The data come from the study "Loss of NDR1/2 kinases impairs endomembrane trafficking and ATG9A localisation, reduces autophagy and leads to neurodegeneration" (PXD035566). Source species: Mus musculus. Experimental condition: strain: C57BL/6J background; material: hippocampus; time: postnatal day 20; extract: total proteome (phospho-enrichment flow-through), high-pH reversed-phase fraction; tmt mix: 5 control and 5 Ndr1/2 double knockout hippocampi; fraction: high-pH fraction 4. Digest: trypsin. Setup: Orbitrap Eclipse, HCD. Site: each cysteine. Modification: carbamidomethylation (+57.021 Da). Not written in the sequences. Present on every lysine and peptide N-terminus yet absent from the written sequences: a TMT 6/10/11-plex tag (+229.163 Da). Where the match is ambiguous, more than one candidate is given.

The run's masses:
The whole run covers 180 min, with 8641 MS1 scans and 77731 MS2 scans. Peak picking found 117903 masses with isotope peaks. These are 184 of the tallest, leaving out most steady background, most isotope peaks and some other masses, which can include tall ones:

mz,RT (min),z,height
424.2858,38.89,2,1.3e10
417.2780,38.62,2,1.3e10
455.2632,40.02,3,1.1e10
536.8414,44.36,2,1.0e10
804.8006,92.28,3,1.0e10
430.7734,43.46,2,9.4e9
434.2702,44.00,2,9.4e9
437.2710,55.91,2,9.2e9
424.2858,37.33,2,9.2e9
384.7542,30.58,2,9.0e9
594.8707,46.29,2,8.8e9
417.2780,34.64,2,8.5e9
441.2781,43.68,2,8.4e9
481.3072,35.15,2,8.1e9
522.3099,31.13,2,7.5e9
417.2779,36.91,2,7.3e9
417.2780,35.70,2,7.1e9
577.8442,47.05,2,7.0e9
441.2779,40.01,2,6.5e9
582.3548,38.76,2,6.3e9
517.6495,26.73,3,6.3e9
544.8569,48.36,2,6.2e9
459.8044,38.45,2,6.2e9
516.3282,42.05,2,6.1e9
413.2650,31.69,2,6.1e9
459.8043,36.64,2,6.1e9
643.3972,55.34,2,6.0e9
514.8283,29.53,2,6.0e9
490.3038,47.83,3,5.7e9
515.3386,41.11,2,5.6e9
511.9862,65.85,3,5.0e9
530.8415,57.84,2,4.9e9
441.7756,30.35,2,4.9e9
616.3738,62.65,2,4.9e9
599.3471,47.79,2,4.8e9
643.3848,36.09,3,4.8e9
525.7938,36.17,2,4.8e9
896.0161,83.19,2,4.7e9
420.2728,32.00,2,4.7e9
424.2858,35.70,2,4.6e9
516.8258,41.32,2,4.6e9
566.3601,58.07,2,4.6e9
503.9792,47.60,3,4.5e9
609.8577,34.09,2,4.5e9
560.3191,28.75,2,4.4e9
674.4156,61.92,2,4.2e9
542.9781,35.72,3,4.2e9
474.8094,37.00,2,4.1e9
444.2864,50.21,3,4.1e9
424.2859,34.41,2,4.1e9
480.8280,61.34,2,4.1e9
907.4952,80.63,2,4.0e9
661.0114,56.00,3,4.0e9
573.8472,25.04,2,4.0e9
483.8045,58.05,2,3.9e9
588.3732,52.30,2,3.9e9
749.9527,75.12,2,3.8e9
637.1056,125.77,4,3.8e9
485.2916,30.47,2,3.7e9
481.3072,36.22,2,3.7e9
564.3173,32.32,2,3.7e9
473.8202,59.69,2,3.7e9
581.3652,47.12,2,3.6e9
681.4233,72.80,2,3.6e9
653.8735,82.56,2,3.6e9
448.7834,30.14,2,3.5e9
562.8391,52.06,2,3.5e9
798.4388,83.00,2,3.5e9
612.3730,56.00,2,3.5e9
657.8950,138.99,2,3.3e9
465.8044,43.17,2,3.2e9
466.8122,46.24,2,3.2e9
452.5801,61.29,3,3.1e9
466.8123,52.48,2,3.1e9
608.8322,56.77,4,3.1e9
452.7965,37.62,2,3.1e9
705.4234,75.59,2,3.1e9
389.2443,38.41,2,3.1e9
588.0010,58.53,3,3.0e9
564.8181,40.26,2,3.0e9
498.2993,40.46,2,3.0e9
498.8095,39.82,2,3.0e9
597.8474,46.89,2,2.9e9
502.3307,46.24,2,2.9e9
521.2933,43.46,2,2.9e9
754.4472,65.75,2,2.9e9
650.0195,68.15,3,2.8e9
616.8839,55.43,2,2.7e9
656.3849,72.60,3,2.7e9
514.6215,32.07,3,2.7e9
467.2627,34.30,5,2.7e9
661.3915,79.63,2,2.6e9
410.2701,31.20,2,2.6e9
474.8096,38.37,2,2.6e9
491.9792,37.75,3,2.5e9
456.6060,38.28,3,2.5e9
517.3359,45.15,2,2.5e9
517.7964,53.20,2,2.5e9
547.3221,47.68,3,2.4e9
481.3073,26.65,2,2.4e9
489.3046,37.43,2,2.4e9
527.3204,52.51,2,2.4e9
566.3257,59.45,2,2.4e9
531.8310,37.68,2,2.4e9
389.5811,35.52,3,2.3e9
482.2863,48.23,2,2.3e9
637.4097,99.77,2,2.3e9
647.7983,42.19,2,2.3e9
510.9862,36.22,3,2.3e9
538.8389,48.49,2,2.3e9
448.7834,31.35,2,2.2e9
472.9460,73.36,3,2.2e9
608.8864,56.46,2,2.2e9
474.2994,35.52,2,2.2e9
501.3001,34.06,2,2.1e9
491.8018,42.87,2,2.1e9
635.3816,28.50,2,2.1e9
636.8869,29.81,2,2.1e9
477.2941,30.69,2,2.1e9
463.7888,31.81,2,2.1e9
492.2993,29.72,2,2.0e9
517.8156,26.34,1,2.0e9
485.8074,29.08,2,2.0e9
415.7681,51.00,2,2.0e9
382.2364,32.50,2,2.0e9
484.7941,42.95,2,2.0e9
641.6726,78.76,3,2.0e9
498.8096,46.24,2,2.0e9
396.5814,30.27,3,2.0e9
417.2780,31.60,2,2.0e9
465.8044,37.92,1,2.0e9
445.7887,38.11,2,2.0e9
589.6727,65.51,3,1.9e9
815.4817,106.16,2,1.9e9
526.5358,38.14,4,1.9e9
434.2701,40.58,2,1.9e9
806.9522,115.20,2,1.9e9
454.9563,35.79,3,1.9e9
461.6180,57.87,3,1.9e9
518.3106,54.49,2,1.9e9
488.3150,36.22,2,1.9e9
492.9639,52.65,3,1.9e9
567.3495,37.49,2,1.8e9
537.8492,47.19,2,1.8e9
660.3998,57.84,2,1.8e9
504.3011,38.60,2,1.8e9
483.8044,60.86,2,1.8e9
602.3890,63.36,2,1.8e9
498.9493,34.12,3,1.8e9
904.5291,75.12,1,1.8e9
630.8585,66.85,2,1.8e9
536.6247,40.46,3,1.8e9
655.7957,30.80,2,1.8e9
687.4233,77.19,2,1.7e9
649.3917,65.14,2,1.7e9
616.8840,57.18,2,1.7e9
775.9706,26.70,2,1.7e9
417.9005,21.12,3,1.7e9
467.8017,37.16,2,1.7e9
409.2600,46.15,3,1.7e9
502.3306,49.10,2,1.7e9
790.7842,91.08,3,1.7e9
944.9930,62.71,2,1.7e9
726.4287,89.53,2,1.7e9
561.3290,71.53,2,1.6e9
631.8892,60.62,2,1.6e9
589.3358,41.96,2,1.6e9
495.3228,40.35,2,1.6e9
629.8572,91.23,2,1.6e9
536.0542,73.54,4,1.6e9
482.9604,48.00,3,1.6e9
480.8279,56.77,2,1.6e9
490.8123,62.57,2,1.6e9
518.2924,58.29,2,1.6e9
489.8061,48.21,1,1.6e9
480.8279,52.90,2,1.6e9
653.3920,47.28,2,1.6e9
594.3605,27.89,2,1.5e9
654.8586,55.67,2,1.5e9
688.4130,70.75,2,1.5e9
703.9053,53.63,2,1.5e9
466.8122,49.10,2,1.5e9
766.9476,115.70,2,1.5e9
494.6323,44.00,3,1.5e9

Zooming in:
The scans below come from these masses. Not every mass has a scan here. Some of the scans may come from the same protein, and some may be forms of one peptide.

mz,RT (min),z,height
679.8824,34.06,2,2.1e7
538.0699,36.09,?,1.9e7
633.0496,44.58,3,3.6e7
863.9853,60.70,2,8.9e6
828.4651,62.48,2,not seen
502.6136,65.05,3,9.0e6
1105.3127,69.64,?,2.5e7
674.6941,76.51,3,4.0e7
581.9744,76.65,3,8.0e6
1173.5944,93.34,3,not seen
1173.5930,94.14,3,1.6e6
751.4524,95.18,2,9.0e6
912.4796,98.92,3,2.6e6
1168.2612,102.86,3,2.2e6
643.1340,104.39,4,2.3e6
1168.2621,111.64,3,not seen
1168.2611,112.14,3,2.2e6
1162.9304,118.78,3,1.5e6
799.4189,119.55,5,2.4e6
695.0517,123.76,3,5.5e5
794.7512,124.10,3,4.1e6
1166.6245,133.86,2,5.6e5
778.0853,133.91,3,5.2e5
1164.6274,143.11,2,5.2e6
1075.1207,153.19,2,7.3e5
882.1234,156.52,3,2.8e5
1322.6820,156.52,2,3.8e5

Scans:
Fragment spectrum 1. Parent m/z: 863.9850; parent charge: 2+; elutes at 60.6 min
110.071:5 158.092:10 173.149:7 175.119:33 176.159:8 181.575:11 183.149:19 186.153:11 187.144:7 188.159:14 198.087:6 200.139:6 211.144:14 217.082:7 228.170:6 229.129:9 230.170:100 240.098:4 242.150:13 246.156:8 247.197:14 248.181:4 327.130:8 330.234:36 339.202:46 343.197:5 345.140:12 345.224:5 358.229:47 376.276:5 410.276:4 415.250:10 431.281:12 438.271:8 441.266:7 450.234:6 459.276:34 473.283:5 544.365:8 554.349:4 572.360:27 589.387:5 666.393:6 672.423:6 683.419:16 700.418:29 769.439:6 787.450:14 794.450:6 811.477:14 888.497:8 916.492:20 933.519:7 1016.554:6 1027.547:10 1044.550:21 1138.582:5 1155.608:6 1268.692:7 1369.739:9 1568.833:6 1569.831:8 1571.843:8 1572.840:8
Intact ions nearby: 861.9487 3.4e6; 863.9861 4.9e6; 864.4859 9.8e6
Proposed sequence: QTLQSEQPLQVAR
Conf.: 99%
Protein: 26S proteasome regulatory subunit 7 (Psmc2, P46471)
Fragment ions:
158.09  y1-NH3
175.12  y1
183.15  PL-CO internal
211.14  PL internal
217.08  SE internal
229.13  y2-NH3
230.17  cleaved tag
242.15  LQ internal
246.16  y2
327.13  QSE-H2O internal
330.23  a1
339.20  QPL internal
343.20  TLQ internal
345.14  QSE internal
345.22  y3
358.23  b1
431.28  a2
438.27  PLQV internal
441.27  b2-H2O
459.28  b2
473.28  y4
544.37  a3
554.35  b3-H2O
572.36  b3
666.39  y6-NH3
672.42  a4
683.42  y6
700.42  b4
769.44  b5-H2O
787.45  b5
794.45  y7-NH3
811.48  y7
888.50  a6
916.49  b6
1016.55  a7
1027.55  y9
1044.55  b7
1138.58  y10-NH3
1155.61  y10
1268.69  y11
1369.74  y12

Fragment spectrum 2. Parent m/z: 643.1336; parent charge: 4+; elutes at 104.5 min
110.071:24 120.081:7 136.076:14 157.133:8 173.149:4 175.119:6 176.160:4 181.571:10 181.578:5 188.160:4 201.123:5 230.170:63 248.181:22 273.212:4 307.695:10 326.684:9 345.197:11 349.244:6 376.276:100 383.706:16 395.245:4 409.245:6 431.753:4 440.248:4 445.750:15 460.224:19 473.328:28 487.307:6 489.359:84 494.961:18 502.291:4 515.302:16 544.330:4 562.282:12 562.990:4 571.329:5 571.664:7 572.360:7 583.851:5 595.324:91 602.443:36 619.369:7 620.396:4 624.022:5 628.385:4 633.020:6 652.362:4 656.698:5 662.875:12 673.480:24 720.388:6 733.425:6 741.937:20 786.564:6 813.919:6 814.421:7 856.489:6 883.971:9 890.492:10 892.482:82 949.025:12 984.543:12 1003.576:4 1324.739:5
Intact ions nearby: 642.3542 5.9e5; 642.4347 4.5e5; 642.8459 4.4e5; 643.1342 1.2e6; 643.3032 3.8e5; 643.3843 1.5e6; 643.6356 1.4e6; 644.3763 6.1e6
Proposed sequence: DDKPIRALDEGDIALLK
Conf.: 99%
Protein: 26S proteasome regulatory subunit 7 (Psmc2, P46471)
Fragment ions:
230.17  cleaved tag
345.20  b1
376.28  y1
395.25  b6+++
409.25  b3++
460.22  b2
489.36  y2
494.96  b9+++
544.33  y8++
583.85  b6-NH3++
595.32  b12+++
602.44  y3
619.37  b7-NH3++
633.02  b13+++
656.70  b14+++
673.48  y4
733.43  b9-NH3++
741.94  b9++
786.56  y5
883.97  b12-NH3++
892.48  b12++
949.03  b13++
984.54  b14++

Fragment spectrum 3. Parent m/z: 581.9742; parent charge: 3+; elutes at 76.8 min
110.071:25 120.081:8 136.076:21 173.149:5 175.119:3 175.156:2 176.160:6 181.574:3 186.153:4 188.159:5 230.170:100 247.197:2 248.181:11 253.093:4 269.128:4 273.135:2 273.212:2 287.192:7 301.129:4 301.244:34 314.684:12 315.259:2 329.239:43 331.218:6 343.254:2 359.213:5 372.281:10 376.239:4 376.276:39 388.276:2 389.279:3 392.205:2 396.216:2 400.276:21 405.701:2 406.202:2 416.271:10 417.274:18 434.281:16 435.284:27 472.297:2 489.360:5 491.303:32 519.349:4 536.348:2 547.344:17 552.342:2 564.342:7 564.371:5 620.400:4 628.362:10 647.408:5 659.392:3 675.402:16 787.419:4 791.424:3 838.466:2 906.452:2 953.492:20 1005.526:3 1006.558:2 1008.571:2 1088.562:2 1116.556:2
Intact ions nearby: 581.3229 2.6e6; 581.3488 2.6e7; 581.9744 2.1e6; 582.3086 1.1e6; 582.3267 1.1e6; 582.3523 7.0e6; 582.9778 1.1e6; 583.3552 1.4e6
Proposed sequence: GIFQYDYHDK
Conf.: 99%
Protein: FERM domain-containing protein 4A (Frmd4a, Q8BIE6)
Fragment ions:
110.07  H immonium
120.08  F immonium
136.08  Y immonium
230.17  cleaved tag
287.19  b1
314.68  y3++
372.28  a2
376.28  y1
396.22  y4++
400.28  b2
491.30  y2
519.35  a3
547.34  b3
628.36  y3
647.41  a4
675.40  b4
791.42  y4
838.47  b5
906.45  y5
953.49  b6
1088.56  a7
1116.56  b7

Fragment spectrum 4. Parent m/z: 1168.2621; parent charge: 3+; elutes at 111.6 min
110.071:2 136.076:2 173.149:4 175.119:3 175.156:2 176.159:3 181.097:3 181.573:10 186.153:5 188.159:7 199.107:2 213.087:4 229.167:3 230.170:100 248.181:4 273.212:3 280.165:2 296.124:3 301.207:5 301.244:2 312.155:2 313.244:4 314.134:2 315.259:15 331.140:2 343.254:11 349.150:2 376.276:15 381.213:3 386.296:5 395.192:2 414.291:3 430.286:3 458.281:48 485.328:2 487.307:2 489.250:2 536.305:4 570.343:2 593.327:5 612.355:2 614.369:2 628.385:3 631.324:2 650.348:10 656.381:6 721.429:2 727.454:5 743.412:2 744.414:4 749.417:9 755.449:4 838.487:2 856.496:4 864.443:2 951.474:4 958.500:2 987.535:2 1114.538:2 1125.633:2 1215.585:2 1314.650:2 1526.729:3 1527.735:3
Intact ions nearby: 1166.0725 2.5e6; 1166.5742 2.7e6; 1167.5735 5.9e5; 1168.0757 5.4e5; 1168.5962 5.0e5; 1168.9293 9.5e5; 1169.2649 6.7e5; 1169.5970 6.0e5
Proposed sequence: IDPTVTMM[+15.9949]QVEEKPDVTYSDVGGCK
Conf.: 90%
Other possibilities: IDPTVTM[+15.9949]MQVEEKPDVTYSDVGGCK (confidence 5%)
These differ only in where the modification sits.
Protein: 26S proteasome regulatory subunit 7 (Psmc2, P46471)
Fragment ions under the best match:
136.08  Y immonium
181.10  PT-H2O internal
199.11  PT internal
213.09  DP internal
230.17  cleaved tag
296.12  DPT-H2O internal
312.16  PDV internal
314.13  DPT internal
315.26  a1
343.25  b1
376.28  y1
430.29  a2
458.28  b2
487.31  EK internal
536.31  y2
570.34  KPD internal
593.33  y3
628.39  a4
650.35  y4
656.38  b4
727.45  a5
749.42  y5
755.45  b5
838.49  b6-H2O
856.50  b6
864.44  y6
951.47  y7
987.54  b7
1114.54  y8
1215.59  y9
1314.65  y10
1526.73  y12
1527.74  y12 13C

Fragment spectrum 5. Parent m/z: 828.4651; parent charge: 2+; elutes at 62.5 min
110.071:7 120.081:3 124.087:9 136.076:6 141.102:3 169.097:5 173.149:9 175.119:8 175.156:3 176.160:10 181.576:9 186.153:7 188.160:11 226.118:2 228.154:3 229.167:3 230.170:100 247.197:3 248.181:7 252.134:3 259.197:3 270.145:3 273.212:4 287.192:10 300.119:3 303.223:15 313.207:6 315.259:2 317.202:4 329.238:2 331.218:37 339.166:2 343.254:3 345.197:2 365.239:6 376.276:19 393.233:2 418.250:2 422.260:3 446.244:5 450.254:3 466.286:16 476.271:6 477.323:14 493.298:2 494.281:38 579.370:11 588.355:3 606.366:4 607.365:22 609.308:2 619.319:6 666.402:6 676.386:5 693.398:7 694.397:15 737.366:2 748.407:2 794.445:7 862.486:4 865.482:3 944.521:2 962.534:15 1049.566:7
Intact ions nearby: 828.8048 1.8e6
Proposed sequence: TYLSPATSETK
Conf.: 99%
Protein: VWFA and cache domain-containing protein 1 (Cachd1, Q6PDJ1)
Fragment ions:
136.08  Y immonium
141.10  PA-CO internal
169.10  PA internal
230.17  cleaved tag
252.13  PAT-H2O internal
270.15  PAT internal
303.22  a1
331.22  b1
376.28  y1
466.29  a2
476.27  b2-H2O
477.32  y2
494.28  b2
579.37  a3
588.36  y3-H2O
606.37  y3
607.37  b3
666.40  a4
676.39  b4-H2O
693.40  y4
694.40  b4
794.45  y5
862.49  b6
865.48  y6
944.52  y7-H2O
962.53  y7
1049.57  y8

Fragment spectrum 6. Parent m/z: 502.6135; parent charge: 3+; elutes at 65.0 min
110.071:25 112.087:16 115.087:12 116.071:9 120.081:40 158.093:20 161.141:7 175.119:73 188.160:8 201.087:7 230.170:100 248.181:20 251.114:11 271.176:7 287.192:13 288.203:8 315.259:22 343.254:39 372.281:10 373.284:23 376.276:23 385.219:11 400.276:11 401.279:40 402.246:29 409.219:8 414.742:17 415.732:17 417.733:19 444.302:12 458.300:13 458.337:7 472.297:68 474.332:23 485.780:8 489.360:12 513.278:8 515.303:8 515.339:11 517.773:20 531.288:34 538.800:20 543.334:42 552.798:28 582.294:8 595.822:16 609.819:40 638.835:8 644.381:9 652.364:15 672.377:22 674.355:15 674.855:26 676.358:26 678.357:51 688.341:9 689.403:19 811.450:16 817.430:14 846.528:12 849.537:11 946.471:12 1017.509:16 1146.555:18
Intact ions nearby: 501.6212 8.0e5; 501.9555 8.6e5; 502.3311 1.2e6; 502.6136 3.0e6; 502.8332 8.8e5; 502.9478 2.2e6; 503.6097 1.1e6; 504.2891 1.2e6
Proposed sequence: LEAERFENLR
Conf.: 99%
Protein: Serine--tRNA ligase, cytoplasmic (Sars1, P26638)
Fragment ions:
112.09  R-NH3 immonium
120.08  F immonium
158.09  y1-NH3
175.12  y1
201.09  EA internal
230.17  cleaved tag
271.18  y2-NH3
288.20  y2
315.26  a1
343.25  b1
385.22  y3-NH3
402.25  y3
409.22  y6-NH3++
414.74  b5++
417.73  y6++
444.30  a2
472.30  b2
513.28  y4-H2O
515.34  a3
517.77  y8++
531.29  y4
543.33  b3
552.80  b7++
582.29  y9++
609.82  b8++
644.38  a4
672.38  b4
678.36  y5
811.45  b5-NH3
817.43  y6-NH3
946.47  y7-NH3
1017.51  y8-NH3
1146.56  y9-NH3

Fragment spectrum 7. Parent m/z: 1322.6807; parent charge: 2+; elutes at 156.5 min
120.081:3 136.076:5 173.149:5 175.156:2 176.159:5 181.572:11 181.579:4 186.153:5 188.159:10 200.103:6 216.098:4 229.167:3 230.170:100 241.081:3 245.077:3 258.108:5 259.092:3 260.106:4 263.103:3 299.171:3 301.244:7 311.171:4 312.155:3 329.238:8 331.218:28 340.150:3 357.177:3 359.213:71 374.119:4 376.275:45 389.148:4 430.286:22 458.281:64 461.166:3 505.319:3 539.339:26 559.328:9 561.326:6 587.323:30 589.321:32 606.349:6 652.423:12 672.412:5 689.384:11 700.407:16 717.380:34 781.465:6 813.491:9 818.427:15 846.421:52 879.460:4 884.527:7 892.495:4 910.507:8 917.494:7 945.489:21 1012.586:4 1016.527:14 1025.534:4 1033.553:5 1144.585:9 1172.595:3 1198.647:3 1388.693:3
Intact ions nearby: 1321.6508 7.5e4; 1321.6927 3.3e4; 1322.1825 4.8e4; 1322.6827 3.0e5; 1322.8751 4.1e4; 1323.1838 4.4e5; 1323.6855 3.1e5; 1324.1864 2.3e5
Proposed sequence: EVMQEVAQLSQFDEELYK
Conf.: 99%
Protein: Serine--tRNA ligase, cytoplasmic (Sars1, P26638)
Fragment ions:
120.08  F immonium
136.08  Y immonium
200.10  AQ internal
216.10  SQ internal
230.17  cleaved tag
241.08  EE-H2O internal
245.08  DE internal
258.11  QE internal
259.09  EE internal
260.11  MQ internal
263.10  FD internal
299.17  VAQ internal
331.22  a1
357.18  QEV internal
359.21  b1
374.12  DEE internal
376.28  y1
389.15  MQE internal
430.29  a2
458.28  b2
539.34  y2
561.33  a3
589.32  b3
652.42  y3
689.38  a4
717.38  b4
781.47  y4
818.43  a5
846.42  b5
892.50  y5-H2O
910.51  y5
917.49  a6
945.49  b6
1016.53  b7
1025.53  y6
1144.59  b8
1172.60  y7
Further peaks fit a co-eluting peptide: VEEILAQADYLYESGETEK, charge 2, m/z 1323.18; its peaks: y2 505.32, b3 587.32, b4 700.41, b5 813.49, y6 879.46, b6 884.53, b7 1012.59, b9 1198.65

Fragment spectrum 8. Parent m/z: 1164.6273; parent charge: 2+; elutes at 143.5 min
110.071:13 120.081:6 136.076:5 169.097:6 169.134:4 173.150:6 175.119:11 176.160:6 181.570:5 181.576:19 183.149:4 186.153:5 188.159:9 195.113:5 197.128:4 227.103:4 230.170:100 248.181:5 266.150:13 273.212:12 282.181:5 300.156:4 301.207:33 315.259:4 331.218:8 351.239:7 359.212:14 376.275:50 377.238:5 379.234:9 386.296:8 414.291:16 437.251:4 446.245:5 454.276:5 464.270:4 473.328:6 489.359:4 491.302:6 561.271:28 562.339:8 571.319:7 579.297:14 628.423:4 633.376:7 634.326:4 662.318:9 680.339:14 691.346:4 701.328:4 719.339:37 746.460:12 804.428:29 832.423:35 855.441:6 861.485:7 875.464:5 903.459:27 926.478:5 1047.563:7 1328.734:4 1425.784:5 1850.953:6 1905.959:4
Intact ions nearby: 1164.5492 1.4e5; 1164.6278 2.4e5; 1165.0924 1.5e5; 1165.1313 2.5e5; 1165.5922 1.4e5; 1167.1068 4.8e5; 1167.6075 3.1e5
Proposed sequence: ESDTGLAPPALWDLAADK
Conf.: 99%
Protein: 26S proteasome regulatory subunit 7 (Psmc2, P46471)
Fragment ions:
230.17  cleaved tag
266.15  APP internal
282.18  LAP internal
300.16  DLA internal
331.22  a1
359.21  b1
376.28  y1
379.23  LAPP internal
446.25  b2
491.30  y2
561.27  b3
562.34  y3
633.38  y4
634.33  a4
662.32  b4
680.34  PPALWD internal
691.35  a5
701.33  b5-H2O
719.34  b5
746.46  y5
804.43  a6
832.42  b6
861.49  y6
875.46  a7
903.46  b7
1047.56  y7
1328.73  y10
1425.78  y11

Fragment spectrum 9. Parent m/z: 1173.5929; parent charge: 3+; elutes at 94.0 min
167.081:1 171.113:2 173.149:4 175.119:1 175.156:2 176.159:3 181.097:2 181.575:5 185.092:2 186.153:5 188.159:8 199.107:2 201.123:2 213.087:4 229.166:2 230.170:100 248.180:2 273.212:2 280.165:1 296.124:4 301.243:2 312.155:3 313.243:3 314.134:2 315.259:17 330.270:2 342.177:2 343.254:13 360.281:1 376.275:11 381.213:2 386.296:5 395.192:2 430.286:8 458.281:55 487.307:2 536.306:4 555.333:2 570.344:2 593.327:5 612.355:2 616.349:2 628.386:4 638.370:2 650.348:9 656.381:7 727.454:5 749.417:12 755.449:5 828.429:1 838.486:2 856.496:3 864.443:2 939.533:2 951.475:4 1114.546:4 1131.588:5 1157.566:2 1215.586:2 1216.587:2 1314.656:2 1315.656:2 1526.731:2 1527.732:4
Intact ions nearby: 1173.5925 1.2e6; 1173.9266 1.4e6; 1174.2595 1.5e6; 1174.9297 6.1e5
Relative to scan 4, the neutral mass is about 15.99 Da heavier. The peaks in common include that scan's y4, y5, y6, y7, y8, y9, y10 and y12.
Proposed sequence: IDPTVTM[+15.9949]M[+15.9949]QVEEKPDVTYSDVGGCK
Conf.: 99%
Protein: 26S proteasome regulatory subunit 7 (Psmc2, P46471)
Fragment ions:
171.11  PT-CO internal
181.10  PT-H2O internal
185.09  DP-CO internal
199.11  PT internal
201.12  TV internal
213.09  DP internal
230.17  cleaved tag
296.12  DPT-H2O internal
312.16  PDV internal
314.13  DPT internal
315.26  a1
343.25  b1
376.28  y1
430.29  a2
458.28  b2
487.31  EK internal
536.31  y2
555.33  b3
570.34  KPD internal
593.33  y3
616.35  EEK internal
628.39  a4
638.37  b4-H2O
650.35  y4
656.38  b4
727.45  a5
749.42  y5
755.45  b5
838.49  b6-H2O
856.50  b6
864.44  y6
939.53  b7-CH4SO
951.48  y7
1114.55  y8
1215.59  y9
1216.59  y9 13C
1314.66  y10
1315.66  y10 13C
1526.73  y12
1527.73  y12 13C

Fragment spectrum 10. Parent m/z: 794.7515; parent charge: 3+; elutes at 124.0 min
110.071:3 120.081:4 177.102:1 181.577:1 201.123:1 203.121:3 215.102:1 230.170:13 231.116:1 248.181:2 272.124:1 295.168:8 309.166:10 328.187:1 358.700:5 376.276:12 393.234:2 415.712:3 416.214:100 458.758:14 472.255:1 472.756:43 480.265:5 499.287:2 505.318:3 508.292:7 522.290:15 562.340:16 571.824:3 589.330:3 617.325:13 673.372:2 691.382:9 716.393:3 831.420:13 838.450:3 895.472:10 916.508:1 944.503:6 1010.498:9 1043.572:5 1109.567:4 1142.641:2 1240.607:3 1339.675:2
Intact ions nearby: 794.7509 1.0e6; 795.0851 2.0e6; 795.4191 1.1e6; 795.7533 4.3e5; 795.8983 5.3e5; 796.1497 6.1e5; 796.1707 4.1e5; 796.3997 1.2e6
Proposed sequence: YSHVDLVVMVDGFEGEK
Conf.: 99%
Protein: Serine--tRNA ligase, cytoplasmic (Sars1, P26638)
Fragment ions:
110.07  H immonium
120.08  F immonium
203.12  VM-CO internal
215.10  VD internal
230.17  cleaved tag
231.12  VM internal
272.12  VDG internal
309.17  b3++
328.19  VDL internal
358.70  b4++
376.28  y1
393.23  b1
416.21  b5++
472.76  b6++
480.27  b2
505.32  y2
522.29  b7++
562.34  y3
571.82  b8++
589.33  a3
617.33  b3
673.37  y4-H2O
691.38  y4
716.39  b4
831.42  b5
838.45  y5
895.47  y6
916.51  a6
944.50  b6
1010.50  y7
1043.57  b7
1109.57  y8
1142.64  b8
1240.61  y9
1339.68  y10

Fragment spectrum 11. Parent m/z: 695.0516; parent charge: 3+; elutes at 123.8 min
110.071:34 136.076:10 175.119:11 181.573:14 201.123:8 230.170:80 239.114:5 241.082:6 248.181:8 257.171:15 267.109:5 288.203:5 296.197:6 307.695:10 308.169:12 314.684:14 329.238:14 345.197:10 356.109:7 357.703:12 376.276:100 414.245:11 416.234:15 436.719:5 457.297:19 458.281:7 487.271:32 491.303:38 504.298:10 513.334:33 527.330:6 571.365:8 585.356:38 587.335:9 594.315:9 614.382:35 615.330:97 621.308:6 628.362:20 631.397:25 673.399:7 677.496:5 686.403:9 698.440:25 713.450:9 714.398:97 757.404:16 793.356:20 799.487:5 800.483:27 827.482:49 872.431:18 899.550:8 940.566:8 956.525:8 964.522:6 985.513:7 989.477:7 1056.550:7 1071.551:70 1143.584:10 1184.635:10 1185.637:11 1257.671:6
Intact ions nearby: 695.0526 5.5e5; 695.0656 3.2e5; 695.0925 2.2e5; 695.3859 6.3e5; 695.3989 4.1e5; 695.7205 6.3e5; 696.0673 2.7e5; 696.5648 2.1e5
Proposed sequence: DAAQVILSAIDEHDK
Conf.: 99%
Protein: VWFA and cache domain-containing protein 1 (Cachd1, Q6PDJ1)
Fragment ions:
110.07  H immonium
201.12  LS internal
230.17  cleaved tag
239.11  EH-CO internal
267.11  EH internal
314.68  y3++
345.20  b1
376.28  y1
416.23  b2
436.72  y5++
487.27  b3
491.30  y2
587.34  a4
615.33  b4
628.36  y3
686.40  a5
714.40  b5
757.40  y4
799.49  a6
827.48  b6
872.43  y5
940.57  b7
985.51  y6
1056.55  y7
1143.58  y8

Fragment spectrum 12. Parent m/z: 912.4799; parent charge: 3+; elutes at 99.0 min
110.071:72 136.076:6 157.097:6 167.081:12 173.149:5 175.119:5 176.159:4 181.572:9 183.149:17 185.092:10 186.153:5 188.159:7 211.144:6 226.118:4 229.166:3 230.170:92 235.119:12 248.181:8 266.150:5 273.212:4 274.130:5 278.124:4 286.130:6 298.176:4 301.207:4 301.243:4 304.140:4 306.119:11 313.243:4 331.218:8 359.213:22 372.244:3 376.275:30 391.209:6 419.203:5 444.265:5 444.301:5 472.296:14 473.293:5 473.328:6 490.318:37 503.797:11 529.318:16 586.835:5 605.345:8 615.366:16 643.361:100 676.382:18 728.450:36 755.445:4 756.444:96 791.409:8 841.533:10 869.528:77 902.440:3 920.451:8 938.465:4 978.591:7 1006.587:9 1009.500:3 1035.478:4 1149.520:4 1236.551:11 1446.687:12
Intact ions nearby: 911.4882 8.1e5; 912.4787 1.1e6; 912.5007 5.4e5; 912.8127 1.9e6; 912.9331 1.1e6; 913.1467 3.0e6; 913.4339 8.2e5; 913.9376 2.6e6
Proposed sequence: EIGNLLHPSVPISNDEDADNK
Conf.: 99%
Protein: Serine--tRNA ligase, cytoplasmic (Sars1, P26638)
Fragment ions:
110.07  H immonium
157.10  PS-CO internal
167.08  PS-H2O internal
183.15  PI-CO internal
185.09  PS internal
211.14  PI internal
230.17  cleaved tag
235.12  HP internal
298.18  PIS internal
331.22  a1
359.21  b1
376.28  y1
444.30  a2
472.30  b2
473.29  y2-NH3
490.32  y2
503.80  b7++
529.32  b3
586.84  b9-H2O++
605.35  y3
615.37  a4
643.36  b4
676.38  y4
728.45  a5
756.44  b5
791.41  y5
841.53  a6
869.53  b6
902.44  y6-H2O
920.45  y6
978.59  a7
1006.59  b7
1035.48  y7
1149.52  y8
1236.55  y9
1446.69  y11

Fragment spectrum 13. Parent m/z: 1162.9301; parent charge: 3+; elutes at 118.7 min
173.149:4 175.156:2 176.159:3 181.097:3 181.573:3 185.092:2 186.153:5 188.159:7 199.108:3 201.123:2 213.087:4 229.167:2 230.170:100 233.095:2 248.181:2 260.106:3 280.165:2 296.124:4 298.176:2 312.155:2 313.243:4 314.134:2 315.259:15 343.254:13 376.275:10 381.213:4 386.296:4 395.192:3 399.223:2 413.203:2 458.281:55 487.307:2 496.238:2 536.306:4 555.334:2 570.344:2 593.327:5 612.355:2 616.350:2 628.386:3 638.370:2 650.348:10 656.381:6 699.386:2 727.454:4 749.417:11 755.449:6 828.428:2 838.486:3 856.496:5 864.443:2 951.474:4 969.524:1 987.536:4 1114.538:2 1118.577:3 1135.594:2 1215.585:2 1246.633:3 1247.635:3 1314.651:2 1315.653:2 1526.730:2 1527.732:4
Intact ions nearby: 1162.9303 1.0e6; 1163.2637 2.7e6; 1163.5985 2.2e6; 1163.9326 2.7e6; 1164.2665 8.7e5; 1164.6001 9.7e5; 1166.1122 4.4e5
Compared with scan 4, the neutral mass is about 16.00 Da lighter. Recurring here: scan 4's y4, y5, y6, y7, y8, y9, y10 and y12.
Proposed sequence: IDPTVTMMQVEEKPDVTYSDVGGCK
Conf.: 99%
Protein: 26S proteasome regulatory subunit 7 (Psmc2, P46471)
Fragment ions:
181.10  PT-H2O internal
185.09  DP-CO internal
199.11  PT internal
201.12  TV internal
213.09  DP internal
230.17  cleaved tag
233.10  TM internal
260.11  MQ internal
280.17  PTV-H2O internal
296.12  DPT-H2O internal
298.18  PTV internal
312.16  PDV internal
314.13  DPT internal
315.26  a1
343.25  b1
376.28  y1
399.22  PTVT internal
413.20  DPTV internal
458.28  b2
487.31  EK internal
536.31  y2
555.33  b3
570.34  KPD internal
593.33  y3
616.35  EEK internal
628.39  a4
638.37  b4-H2O
650.35  y4
656.38  b4
699.39  EKPD internal
727.45  a5
749.42  y5
755.45  b5
838.49  b6-H2O
856.50  b6
864.44  y6
951.47  y7
969.52  b7-H2O
987.54  b7
1114.54  y8
1118.58  b8
1215.59  y9
1246.63  b9
1247.64  b9 13C
1314.65  y10
1315.65  y10 13C
1526.73  y12
1527.73  y12 13C

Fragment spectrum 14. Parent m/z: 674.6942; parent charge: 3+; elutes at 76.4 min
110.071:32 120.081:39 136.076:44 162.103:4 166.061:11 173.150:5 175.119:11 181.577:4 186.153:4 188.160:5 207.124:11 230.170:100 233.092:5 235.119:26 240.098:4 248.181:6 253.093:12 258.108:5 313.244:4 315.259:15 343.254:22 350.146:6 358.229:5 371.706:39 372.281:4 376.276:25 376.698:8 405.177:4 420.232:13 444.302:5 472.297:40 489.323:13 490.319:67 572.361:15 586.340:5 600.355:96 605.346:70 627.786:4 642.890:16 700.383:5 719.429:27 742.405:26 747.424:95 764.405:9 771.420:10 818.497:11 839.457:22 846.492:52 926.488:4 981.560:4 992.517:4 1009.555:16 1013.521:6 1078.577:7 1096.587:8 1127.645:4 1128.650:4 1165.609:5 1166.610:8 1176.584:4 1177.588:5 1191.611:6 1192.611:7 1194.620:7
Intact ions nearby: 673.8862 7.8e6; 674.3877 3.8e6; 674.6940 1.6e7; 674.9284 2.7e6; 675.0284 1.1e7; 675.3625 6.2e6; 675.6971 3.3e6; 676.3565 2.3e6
Proposed sequence: IEQFVYSSPHDNK
Conf.: 99%
Protein: Serine--tRNA ligase, cytoplasmic (Sars1, P26638)
Fragment ions:
110.07  H immonium
120.08  F immonium
136.08  Y immonium
207.12  PH-CO internal
230.17  cleaved tag
235.12  PH internal
240.10  EQ-H2O internal
253.09  HD internal
258.11  EQ internal
315.26  a1
343.25  b1
350.15  PHD internal
371.71  y4++
376.28  y1
405.18  EQF internal
420.23  y5++
444.30  a2
472.30  b2
490.32  y2
572.36  a3
600.36  b3
605.35  y3
719.43  a4
742.41  y4
747.42  b4
818.50  a5
839.46  y5
846.49  b5
926.49  y6
981.56  a6
1009.56  b6
1013.52  y7
1078.58  b7-H2O
1096.59  b7
1165.61  b8-H2O
1176.58  y8
1177.59  y8 13C

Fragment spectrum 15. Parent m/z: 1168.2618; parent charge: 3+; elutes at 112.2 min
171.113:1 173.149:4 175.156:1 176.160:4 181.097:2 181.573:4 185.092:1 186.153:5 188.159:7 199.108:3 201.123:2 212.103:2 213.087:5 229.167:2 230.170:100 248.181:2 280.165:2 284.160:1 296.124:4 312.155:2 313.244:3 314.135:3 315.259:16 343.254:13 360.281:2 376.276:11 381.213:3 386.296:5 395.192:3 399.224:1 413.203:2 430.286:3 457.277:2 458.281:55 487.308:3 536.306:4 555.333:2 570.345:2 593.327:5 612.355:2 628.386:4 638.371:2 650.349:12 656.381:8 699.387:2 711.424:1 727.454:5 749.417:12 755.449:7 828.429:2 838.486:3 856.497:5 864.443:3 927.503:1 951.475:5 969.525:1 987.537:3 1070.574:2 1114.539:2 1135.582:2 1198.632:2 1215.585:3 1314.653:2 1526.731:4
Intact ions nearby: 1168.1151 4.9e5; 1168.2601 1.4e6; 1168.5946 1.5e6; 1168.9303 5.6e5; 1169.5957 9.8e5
The same precursor as scan 4. The peaks in common include that scan's y4, y5, y6, y7, y8, y9, y10 and y12.
Proposed sequence: IDPTVTMM[+15.9949]QVEEKPDVTYSDVGGCK
Conf.: 98%
Protein: 26S proteasome regulatory subunit 7 (Psmc2, P46471)
Fragment ions:
171.11  PT-CO internal
181.10  PT-H2O internal
185.09  DP-CO internal
199.11  PT internal
201.12  TV internal
213.09  DP internal
230.17  cleaved tag
296.12  DPT-H2O internal
312.16  PDV internal
314.14  DPT internal
315.26  a1
343.25  b1
376.28  y1
399.22  PTVT internal
413.20  DPTV internal
430.29  a2
458.28  b2
487.31  EK internal
536.31  y2
555.33  b3
570.35  KPD internal
593.33  y3
628.39  a4
638.37  b4-H2O
650.35  y4
656.38  b4
699.39  EKPD internal
727.45  a5
749.42  y5
755.45  b5
838.49  b6-H2O
856.50  b6
864.44  y6
951.48  y7
969.53  b7-H2O
987.54  b7
1070.57  b8-CH4SO
1114.54  y8
1198.63  b9-CH4SO
1215.59  y9
1314.65  y10
1526.73  y12

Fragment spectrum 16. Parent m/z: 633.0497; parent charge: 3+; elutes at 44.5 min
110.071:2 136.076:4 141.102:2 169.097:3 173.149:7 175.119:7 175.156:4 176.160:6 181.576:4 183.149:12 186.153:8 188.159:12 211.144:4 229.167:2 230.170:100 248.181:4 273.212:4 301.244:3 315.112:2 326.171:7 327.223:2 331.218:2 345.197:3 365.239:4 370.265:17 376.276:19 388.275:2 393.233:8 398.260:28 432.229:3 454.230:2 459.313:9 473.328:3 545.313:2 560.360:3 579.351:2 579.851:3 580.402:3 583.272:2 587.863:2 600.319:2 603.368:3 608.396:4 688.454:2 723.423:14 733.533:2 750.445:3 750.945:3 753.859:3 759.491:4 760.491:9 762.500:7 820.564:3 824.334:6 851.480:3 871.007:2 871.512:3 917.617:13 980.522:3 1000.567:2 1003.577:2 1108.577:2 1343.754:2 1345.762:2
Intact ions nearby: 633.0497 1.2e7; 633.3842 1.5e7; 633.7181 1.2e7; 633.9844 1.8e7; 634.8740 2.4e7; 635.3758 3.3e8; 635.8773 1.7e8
Proposed sequence: PAPIDQEPSKK
Conf.: 99%
Protein: Serine--tRNA ligase, cytoplasmic (Sars1, P26638)
Fragment ions:
230.17  cleaved tag
326.17  PID internal
327.22  b1
370.27  a2
376.28  y1
398.26  b2
454.23  PIDQ internal
459.31  y4++
579.35  y6-NH3++
580.40  a4
583.27  PIDQE internal
587.86  y6++
608.40  b4
723.42  b5
733.53  y2
750.45  y9++
750.95  y9++ 13C
820.56  y3
851.48  b6
917.62  y4
980.52  b7

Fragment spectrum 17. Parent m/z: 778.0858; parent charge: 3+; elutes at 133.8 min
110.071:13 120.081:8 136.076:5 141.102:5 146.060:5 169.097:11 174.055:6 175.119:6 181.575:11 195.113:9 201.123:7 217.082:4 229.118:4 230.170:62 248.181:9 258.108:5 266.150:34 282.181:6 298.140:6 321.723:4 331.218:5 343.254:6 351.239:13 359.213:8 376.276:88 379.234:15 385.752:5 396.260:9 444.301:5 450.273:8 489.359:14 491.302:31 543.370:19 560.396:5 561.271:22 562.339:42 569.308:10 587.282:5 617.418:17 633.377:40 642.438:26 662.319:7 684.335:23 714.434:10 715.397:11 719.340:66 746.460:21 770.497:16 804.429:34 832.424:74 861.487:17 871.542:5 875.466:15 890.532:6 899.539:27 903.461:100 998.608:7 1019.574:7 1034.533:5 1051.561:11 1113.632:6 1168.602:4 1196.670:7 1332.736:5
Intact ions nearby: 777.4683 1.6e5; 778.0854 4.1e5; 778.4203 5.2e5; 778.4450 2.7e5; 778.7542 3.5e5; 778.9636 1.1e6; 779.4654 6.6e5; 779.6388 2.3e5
Against scan 8, this peptide measures about 4.00 Da heavier. Recurring here: that scan's b6, b7, y1, y2, y3, y4, y5 and y6. Shifted by that mass: that scan's y7 to 1051.56, y10 to 1332.74.
Proposed sequence: ESDTGLAPPALW[+3.9949]DLAADK
Conf.: 90%
Protein: 26S proteasome regulatory subunit 7 (Psmc2, P46471)
Fragment ions:
141.10  AP-CO internal
169.10  AP internal
195.11  PP internal
201.12  DL-CO internal
217.08  DT internal
229.12  DL internal
230.17  cleaved tag
258.11  AAD internal
266.15  APP internal
282.18  LAP internal
331.22  a1
359.21  b1
376.28  y1
379.23  LAPP internal
491.30  y2
561.27  b3
562.34  y3
569.31  PPALW[+3.9949] internal
587.28  PALW[+3.9949]D internal
633.38  y4
662.32  b4
684.34  PPALW[+3.9949]D internal
715.40  y11++
719.34  b5
746.46  y5
804.43  a6
832.42  b6
861.49  y6
875.47  a7
903.46  b7
1034.53  y7-NH3
1051.56  y7
1168.60  b10
1332.74  y10

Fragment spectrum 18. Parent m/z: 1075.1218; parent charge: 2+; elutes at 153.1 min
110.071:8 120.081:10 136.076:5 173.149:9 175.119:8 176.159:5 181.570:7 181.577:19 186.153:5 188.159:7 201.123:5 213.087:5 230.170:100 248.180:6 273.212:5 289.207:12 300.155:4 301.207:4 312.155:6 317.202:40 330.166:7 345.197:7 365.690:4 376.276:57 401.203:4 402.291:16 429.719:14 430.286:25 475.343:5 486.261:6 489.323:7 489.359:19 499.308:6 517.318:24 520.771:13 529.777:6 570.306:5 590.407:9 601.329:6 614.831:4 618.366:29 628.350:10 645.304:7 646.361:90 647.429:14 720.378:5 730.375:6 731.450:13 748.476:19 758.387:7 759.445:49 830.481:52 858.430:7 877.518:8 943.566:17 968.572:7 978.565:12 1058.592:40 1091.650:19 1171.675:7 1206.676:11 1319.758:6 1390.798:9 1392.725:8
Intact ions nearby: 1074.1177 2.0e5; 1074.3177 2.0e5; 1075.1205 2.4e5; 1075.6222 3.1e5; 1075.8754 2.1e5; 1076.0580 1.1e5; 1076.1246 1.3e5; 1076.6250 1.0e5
Proposed sequence: SLSEIAIDLTETGTLK
Conf.: 99%
Protein: FERM domain-containing protein 4A (Frmd4a, Q8BIE6)
Fragment ions:
201.12  LS internal
230.17  cleaved tag
289.21  a1
300.16  AID internal
312.16  LSE-H2O internal
317.20  b1
330.17  LSE internal
376.28  y1
401.20  SEIA internal
402.29  a2
430.29  b2
489.32  a3
489.36  y2
499.31  b3-H2O
517.32  b3
590.41  y3
618.37  a4
628.35  b4-H2O
646.36  b4
647.43  y4
731.45  y5-NH3
748.48  y5
759.45  b5
830.48  b6
877.52  y6
943.57  b7
978.57  y7
1058.59  b8
1091.65  y8
1171.68  b9
1206.68  y9
1319.76  y10
1390.80  y11

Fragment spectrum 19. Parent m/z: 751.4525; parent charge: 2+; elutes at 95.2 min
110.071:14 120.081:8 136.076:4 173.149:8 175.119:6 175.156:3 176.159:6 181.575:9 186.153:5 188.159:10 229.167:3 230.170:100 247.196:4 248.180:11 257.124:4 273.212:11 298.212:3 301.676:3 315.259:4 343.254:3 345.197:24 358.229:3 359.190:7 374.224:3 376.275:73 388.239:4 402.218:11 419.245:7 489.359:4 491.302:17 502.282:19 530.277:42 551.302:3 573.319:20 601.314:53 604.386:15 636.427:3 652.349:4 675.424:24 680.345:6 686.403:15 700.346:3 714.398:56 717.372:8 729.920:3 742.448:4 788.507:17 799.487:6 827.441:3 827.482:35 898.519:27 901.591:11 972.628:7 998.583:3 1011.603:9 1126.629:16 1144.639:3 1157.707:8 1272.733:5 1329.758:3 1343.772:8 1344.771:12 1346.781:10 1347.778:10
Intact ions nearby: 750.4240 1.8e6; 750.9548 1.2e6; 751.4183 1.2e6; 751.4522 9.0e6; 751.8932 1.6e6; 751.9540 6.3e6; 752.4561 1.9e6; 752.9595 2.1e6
Proposed sequence: N[+0.9840]GQALLALDK
Conf.: 99%
Protein: Actin-binding LIM protein 1 (Ablim1, Q8K4G5)
Fragment ions:
230.17  cleaved tag
257.12  GQA internal
298.21  ALL internal
345.20  b1
374.22  a2
376.28  y1
402.22  b2
491.30  y2
502.28  a3
530.28  b3
573.32  a4
601.31  b4
604.39  y3
675.42  y4
686.40  a5
714.40  b5
742.45  precursor-H2O++
788.51  y5
799.49  a6
827.48  b6
898.52  b7
901.59  y6
972.63  y7
1011.60  b8
1126.63  b9
1157.71  y9

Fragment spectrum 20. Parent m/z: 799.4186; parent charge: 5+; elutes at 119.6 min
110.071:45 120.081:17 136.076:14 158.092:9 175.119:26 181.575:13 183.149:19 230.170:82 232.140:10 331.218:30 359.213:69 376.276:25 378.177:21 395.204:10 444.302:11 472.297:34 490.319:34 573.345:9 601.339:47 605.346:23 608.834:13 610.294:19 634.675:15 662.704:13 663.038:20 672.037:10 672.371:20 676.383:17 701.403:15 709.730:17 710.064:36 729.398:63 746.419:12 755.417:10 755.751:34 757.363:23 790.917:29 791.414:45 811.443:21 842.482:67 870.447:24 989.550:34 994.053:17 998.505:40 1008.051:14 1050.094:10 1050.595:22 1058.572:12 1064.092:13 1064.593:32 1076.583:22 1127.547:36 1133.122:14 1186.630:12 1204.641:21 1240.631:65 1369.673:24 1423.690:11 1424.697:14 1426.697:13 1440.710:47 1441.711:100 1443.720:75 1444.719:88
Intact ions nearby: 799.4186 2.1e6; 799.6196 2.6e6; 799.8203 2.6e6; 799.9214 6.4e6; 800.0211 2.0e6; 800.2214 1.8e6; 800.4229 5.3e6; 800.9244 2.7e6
Compared with scan 12, this peptide measures about 1257.64 Da heavier. The peaks in common include scan 12's y1, y2, y3, y4 and y5.
Proposed sequence: LEAERFENLREIGNLLHPSVPISNDEDADNK
Conf.: 85%
Other possibilities: none of these (confidence 15%)
Protein: Serine--tRNA ligase, cytoplasmic (Sars1, P26638)
Fragment ions:
110.07  H immonium
120.08  F immonium
230.17  cleaved tag
376.28  y1
444.30  a2
472.30  b2
490.32  y2
605.35  y3
672.04  b15+++
672.37  b4
676.38  y4
709.73  b16+++
710.06  b16+++ 13C
755.42  b17+++
791.41  y5
811.44  b5-NH3
1064.09  b16++
1064.59  b16++ 13C
Further peaks fit a co-eluting peptide: ELEQLFSQYGR, charge 2, m/z 799.92; its peaks: y1 175.12, y2 232.14, y3 395.20, b3 601.34, y5 610.29, b4 729.40, y6 757.36, b5 842.48, y7 870.45, b6 989.55, y8 998.51, b7 1076.58, y9 1127.55, b8 1204.64, y10 1240.63

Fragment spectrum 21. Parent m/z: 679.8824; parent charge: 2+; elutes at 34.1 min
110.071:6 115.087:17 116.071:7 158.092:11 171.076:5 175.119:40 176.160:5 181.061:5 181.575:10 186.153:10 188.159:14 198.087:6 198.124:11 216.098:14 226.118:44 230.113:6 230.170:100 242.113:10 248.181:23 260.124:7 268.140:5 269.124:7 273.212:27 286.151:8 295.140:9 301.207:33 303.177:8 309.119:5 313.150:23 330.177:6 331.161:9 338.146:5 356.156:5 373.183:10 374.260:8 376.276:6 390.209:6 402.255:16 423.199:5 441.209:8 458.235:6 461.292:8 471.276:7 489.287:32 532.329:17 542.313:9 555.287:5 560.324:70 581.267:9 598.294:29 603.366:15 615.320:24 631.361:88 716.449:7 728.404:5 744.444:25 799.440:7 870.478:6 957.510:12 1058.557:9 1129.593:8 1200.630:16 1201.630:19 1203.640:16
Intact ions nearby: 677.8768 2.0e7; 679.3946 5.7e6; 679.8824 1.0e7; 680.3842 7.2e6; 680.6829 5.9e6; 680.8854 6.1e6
Proposed sequence: ATSAALPQSQR
Conf.: 99%
Protein: FERM domain-containing protein 4A (Frmd4a, Q8BIE6)
Fragment ions:
158.09  y1-NH3
175.12  y1
198.09  QS-H2O internal
198.12  PQ-CO internal
216.10  QS internal
226.12  PQ internal
230.11  SAA internal
230.17  cleaved tag
242.11  TSA-H2O internal
260.12  TSA internal
273.21  a1
286.15  y2-NH3
295.14  PQS-H2O internal
301.21  b1
303.18  y2
313.15  PQS internal
331.16  TSAA internal
373.18  y3-NH3
374.26  a2
390.21  y3
402.26  b2
441.21  PQSQ internal
461.29  a3
471.28  b3-H2O
489.29  b3
532.33  a4
542.31  b4-H2O
560.32  b4
598.29  y5-NH3
603.37  a5
615.32  y5
631.36  b5
716.45  a6
728.40  y6
744.44  b6
799.44  y7
870.48  y8
957.51  y9
1058.56  y10

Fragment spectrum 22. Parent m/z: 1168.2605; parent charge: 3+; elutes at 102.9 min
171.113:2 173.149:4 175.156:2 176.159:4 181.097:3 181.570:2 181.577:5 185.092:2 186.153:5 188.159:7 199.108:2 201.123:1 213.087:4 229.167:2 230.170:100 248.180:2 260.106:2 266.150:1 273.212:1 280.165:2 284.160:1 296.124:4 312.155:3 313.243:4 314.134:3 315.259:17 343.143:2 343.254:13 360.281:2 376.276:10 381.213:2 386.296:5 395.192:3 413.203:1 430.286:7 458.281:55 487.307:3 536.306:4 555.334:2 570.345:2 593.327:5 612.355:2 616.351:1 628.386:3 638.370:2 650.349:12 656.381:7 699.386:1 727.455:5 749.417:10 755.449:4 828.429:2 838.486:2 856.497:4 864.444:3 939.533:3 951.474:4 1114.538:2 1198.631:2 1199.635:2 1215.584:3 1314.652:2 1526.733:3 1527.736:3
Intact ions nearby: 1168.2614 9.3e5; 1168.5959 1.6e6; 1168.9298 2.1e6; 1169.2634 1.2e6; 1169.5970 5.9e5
The same precursor as scan 15, but 9 min earlier. A modification may sit on another residue here, which would move the fragments between the two sites. The peaks in common include that scan's y4, y5, y6, y7, y8, y9, y10 and y12.
Proposed sequence: IDPTVTM[+15.9949]MQVEEKPDVTYSDVGGCK
Conf.: 55%
Other possibilities: IDPTVTMM[+15.9949]QVEEKPDVTYSDVGGCK (confidence 45%)
These differ only in where the modification sits.
Protein: 26S proteasome regulatory subunit 7 (Psmc2, P46471)
Fragment ions under the best match:
171.11  PT-CO internal
181.10  PT-H2O internal
185.09  DP-CO internal
199.11  PT internal
201.12  TV internal
213.09  DP internal
230.17  cleaved tag
260.11  MQ internal
296.12  DPT-H2O internal
312.16  PDV internal
314.13  DPT internal
315.26  a1
343.25  b1
376.28  y1
413.20  DPTV internal
430.29  a2
458.28  b2
487.31  EK internal
536.31  y2
555.33  b3
570.35  KPD internal
593.33  y3
616.35  EEK internal
628.39  a4
638.37  b4-H2O
650.35  y4
656.38  b4
699.39  EKPD internal
727.46  a5
749.42  y5
755.45  b5
838.49  b6-H2O
856.50  b6
864.44  y6
939.53  b7-CH4SO
951.47  y7
1114.54  y8
1198.63  b9-CH4SO
1199.64  b9-CH4SO 13C
1215.58  y9
1314.65  y10
1526.73  y12
1527.74  y12 13C

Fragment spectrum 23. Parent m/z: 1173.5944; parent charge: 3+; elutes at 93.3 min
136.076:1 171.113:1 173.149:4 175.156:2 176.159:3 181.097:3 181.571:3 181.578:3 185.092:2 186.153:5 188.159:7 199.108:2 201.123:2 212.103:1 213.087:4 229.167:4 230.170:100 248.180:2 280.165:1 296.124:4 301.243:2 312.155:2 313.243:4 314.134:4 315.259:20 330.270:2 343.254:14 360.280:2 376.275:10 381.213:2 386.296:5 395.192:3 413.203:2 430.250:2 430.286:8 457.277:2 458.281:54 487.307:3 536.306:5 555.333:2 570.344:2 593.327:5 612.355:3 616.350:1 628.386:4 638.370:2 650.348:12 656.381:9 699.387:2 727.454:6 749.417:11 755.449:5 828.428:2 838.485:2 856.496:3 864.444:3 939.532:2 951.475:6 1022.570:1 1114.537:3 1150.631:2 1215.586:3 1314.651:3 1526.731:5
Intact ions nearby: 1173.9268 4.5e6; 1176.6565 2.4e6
Same precursor as scan 9. Shared peaks include scan 9's y4, y5, y6, y7, y8, y9, y10 and y12.
Proposed sequence: IDPTVTM[+15.9949]M[+15.9949]QVEEKPDVTYSDVGGCK
Conf.: 99%
Protein: 26S proteasome regulatory subunit 7 (Psmc2, P46471)
Fragment ions:
136.08  Y immonium
171.11  PT-CO internal
181.10  PT-H2O internal
185.09  DP-CO internal
199.11  PT internal
201.12  TV internal
213.09  DP internal
230.17  cleaved tag
296.12  DPT-H2O internal
312.16  PDV internal
314.13  DPT internal
315.26  a1
343.25  b1
376.28  y1
413.20  DPTV internal
430.29  a2
458.28  b2
487.31  EK internal
536.31  y2
555.33  b3
570.34  KPD internal
593.33  y3
616.35  EEK internal
628.39  a4
638.37  b4-H2O
650.35  y4
656.38  b4
699.39  EKPD internal
727.45  a5
749.42  y5
755.45  b5
838.49  b6-H2O
856.50  b6
864.44  y6
939.53  b7-CH4SO
951.48  y7
1114.54  y8
1215.59  y9
1314.65  y10
1526.73  y12

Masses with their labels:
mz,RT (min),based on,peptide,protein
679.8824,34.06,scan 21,ATSAALPQSQR,Frmd4a
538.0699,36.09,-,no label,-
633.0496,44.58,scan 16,PAPIDQEPSKK,Sars1
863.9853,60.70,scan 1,QTLQSEQPLQVAR,Psmc2
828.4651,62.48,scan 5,TYLSPATSETK,Cachd1
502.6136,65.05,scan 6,LEAERFENLR,Sars1
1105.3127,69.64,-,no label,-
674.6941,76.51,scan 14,IEQFVYSSPHDNK,Sars1
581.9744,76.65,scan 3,GIFQYDYHDK,Frmd4a
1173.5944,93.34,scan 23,IDPTVTM[+15.9949]M[+15.9949]QVEEKPDVTYSDVGGCK,Psmc2
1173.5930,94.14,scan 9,IDPTVTM[+15.9949]M[+15.9949]QVEEKPDVTYSDVGGCK,Psmc2
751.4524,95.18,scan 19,N[+0.9840]GQALLALDK,Ablim1
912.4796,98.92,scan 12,EIGNLLHPSVPISNDEDADNK,Sars1
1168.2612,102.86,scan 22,IDPTVTM[+15.9949]MQVEEKPDVTYSDVGGCK (site uncertain),Psmc2
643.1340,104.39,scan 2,DDKPIRALDEGDIALLK,Psmc2
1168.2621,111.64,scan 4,IDPTVTMM[+15.9949]QVEEKPDVTYSDVGGCK (site uncertain),Psmc2
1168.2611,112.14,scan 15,IDPTVTMM[+15.9949]QVEEKPDVTYSDVGGCK,Psmc2
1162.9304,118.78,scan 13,IDPTVTMMQVEEKPDVTYSDVGGCK,Psmc2
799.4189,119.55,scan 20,LEAERFENLREIGNLLHPSVPISNDEDADNK,Sars1
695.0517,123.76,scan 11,DAAQVILSAIDEHDK,Cachd1
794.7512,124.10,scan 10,YSHVDLVVMVDGFEGEK,Sars1
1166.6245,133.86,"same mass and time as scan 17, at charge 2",ESDTGLAPPALW[+3.9949]DLAADK,Psmc2
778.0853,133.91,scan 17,ESDTGLAPPALW[+3.9949]DLAADK,Psmc2
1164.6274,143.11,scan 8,ESDTGLAPPALWDLAADK,Psmc2
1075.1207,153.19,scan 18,SLSEIAIDLTETGTLK,Frmd4a
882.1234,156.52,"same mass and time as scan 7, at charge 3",EVMQEVAQLSQFDEELYK,Sars1
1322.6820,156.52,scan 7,EVMQEVAQLSQFDEELYK,Sars1

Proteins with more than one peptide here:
- Scans 1, 2, 4, 8, 9, 13, 15, 17, 22 and 23: 4 peptides of 26S proteasome regulatory subunit 7 (Psmc2, P46471). These scans cover residues 18-34, 67-97 and 157-181 of its 433 residues.
- Scans 3, 18 and 21: 3 peptides of FERM domain-containing protein 4A (Frmd4a, Q8BIE6). These scans cover residues 224-233, 318-333 and 963-973 of its 1020 residues.
- Scans 5 and 11: 2 peptides of VWFA and cache domain-containing protein 1 (Cachd1, Q6PDJ1). These scans cover residues 263-277 and 298-308 of its 1288 residues.
- Scans 6, 7, 10, 12, 14, 16 and 20: 7 peptides of Serine--tRNA ligase, cytoplasmic (Sars1, P26638). These scans cover residues 124-154, 168-184, 232-249, 324-336 and 473-483 of its 512 residues.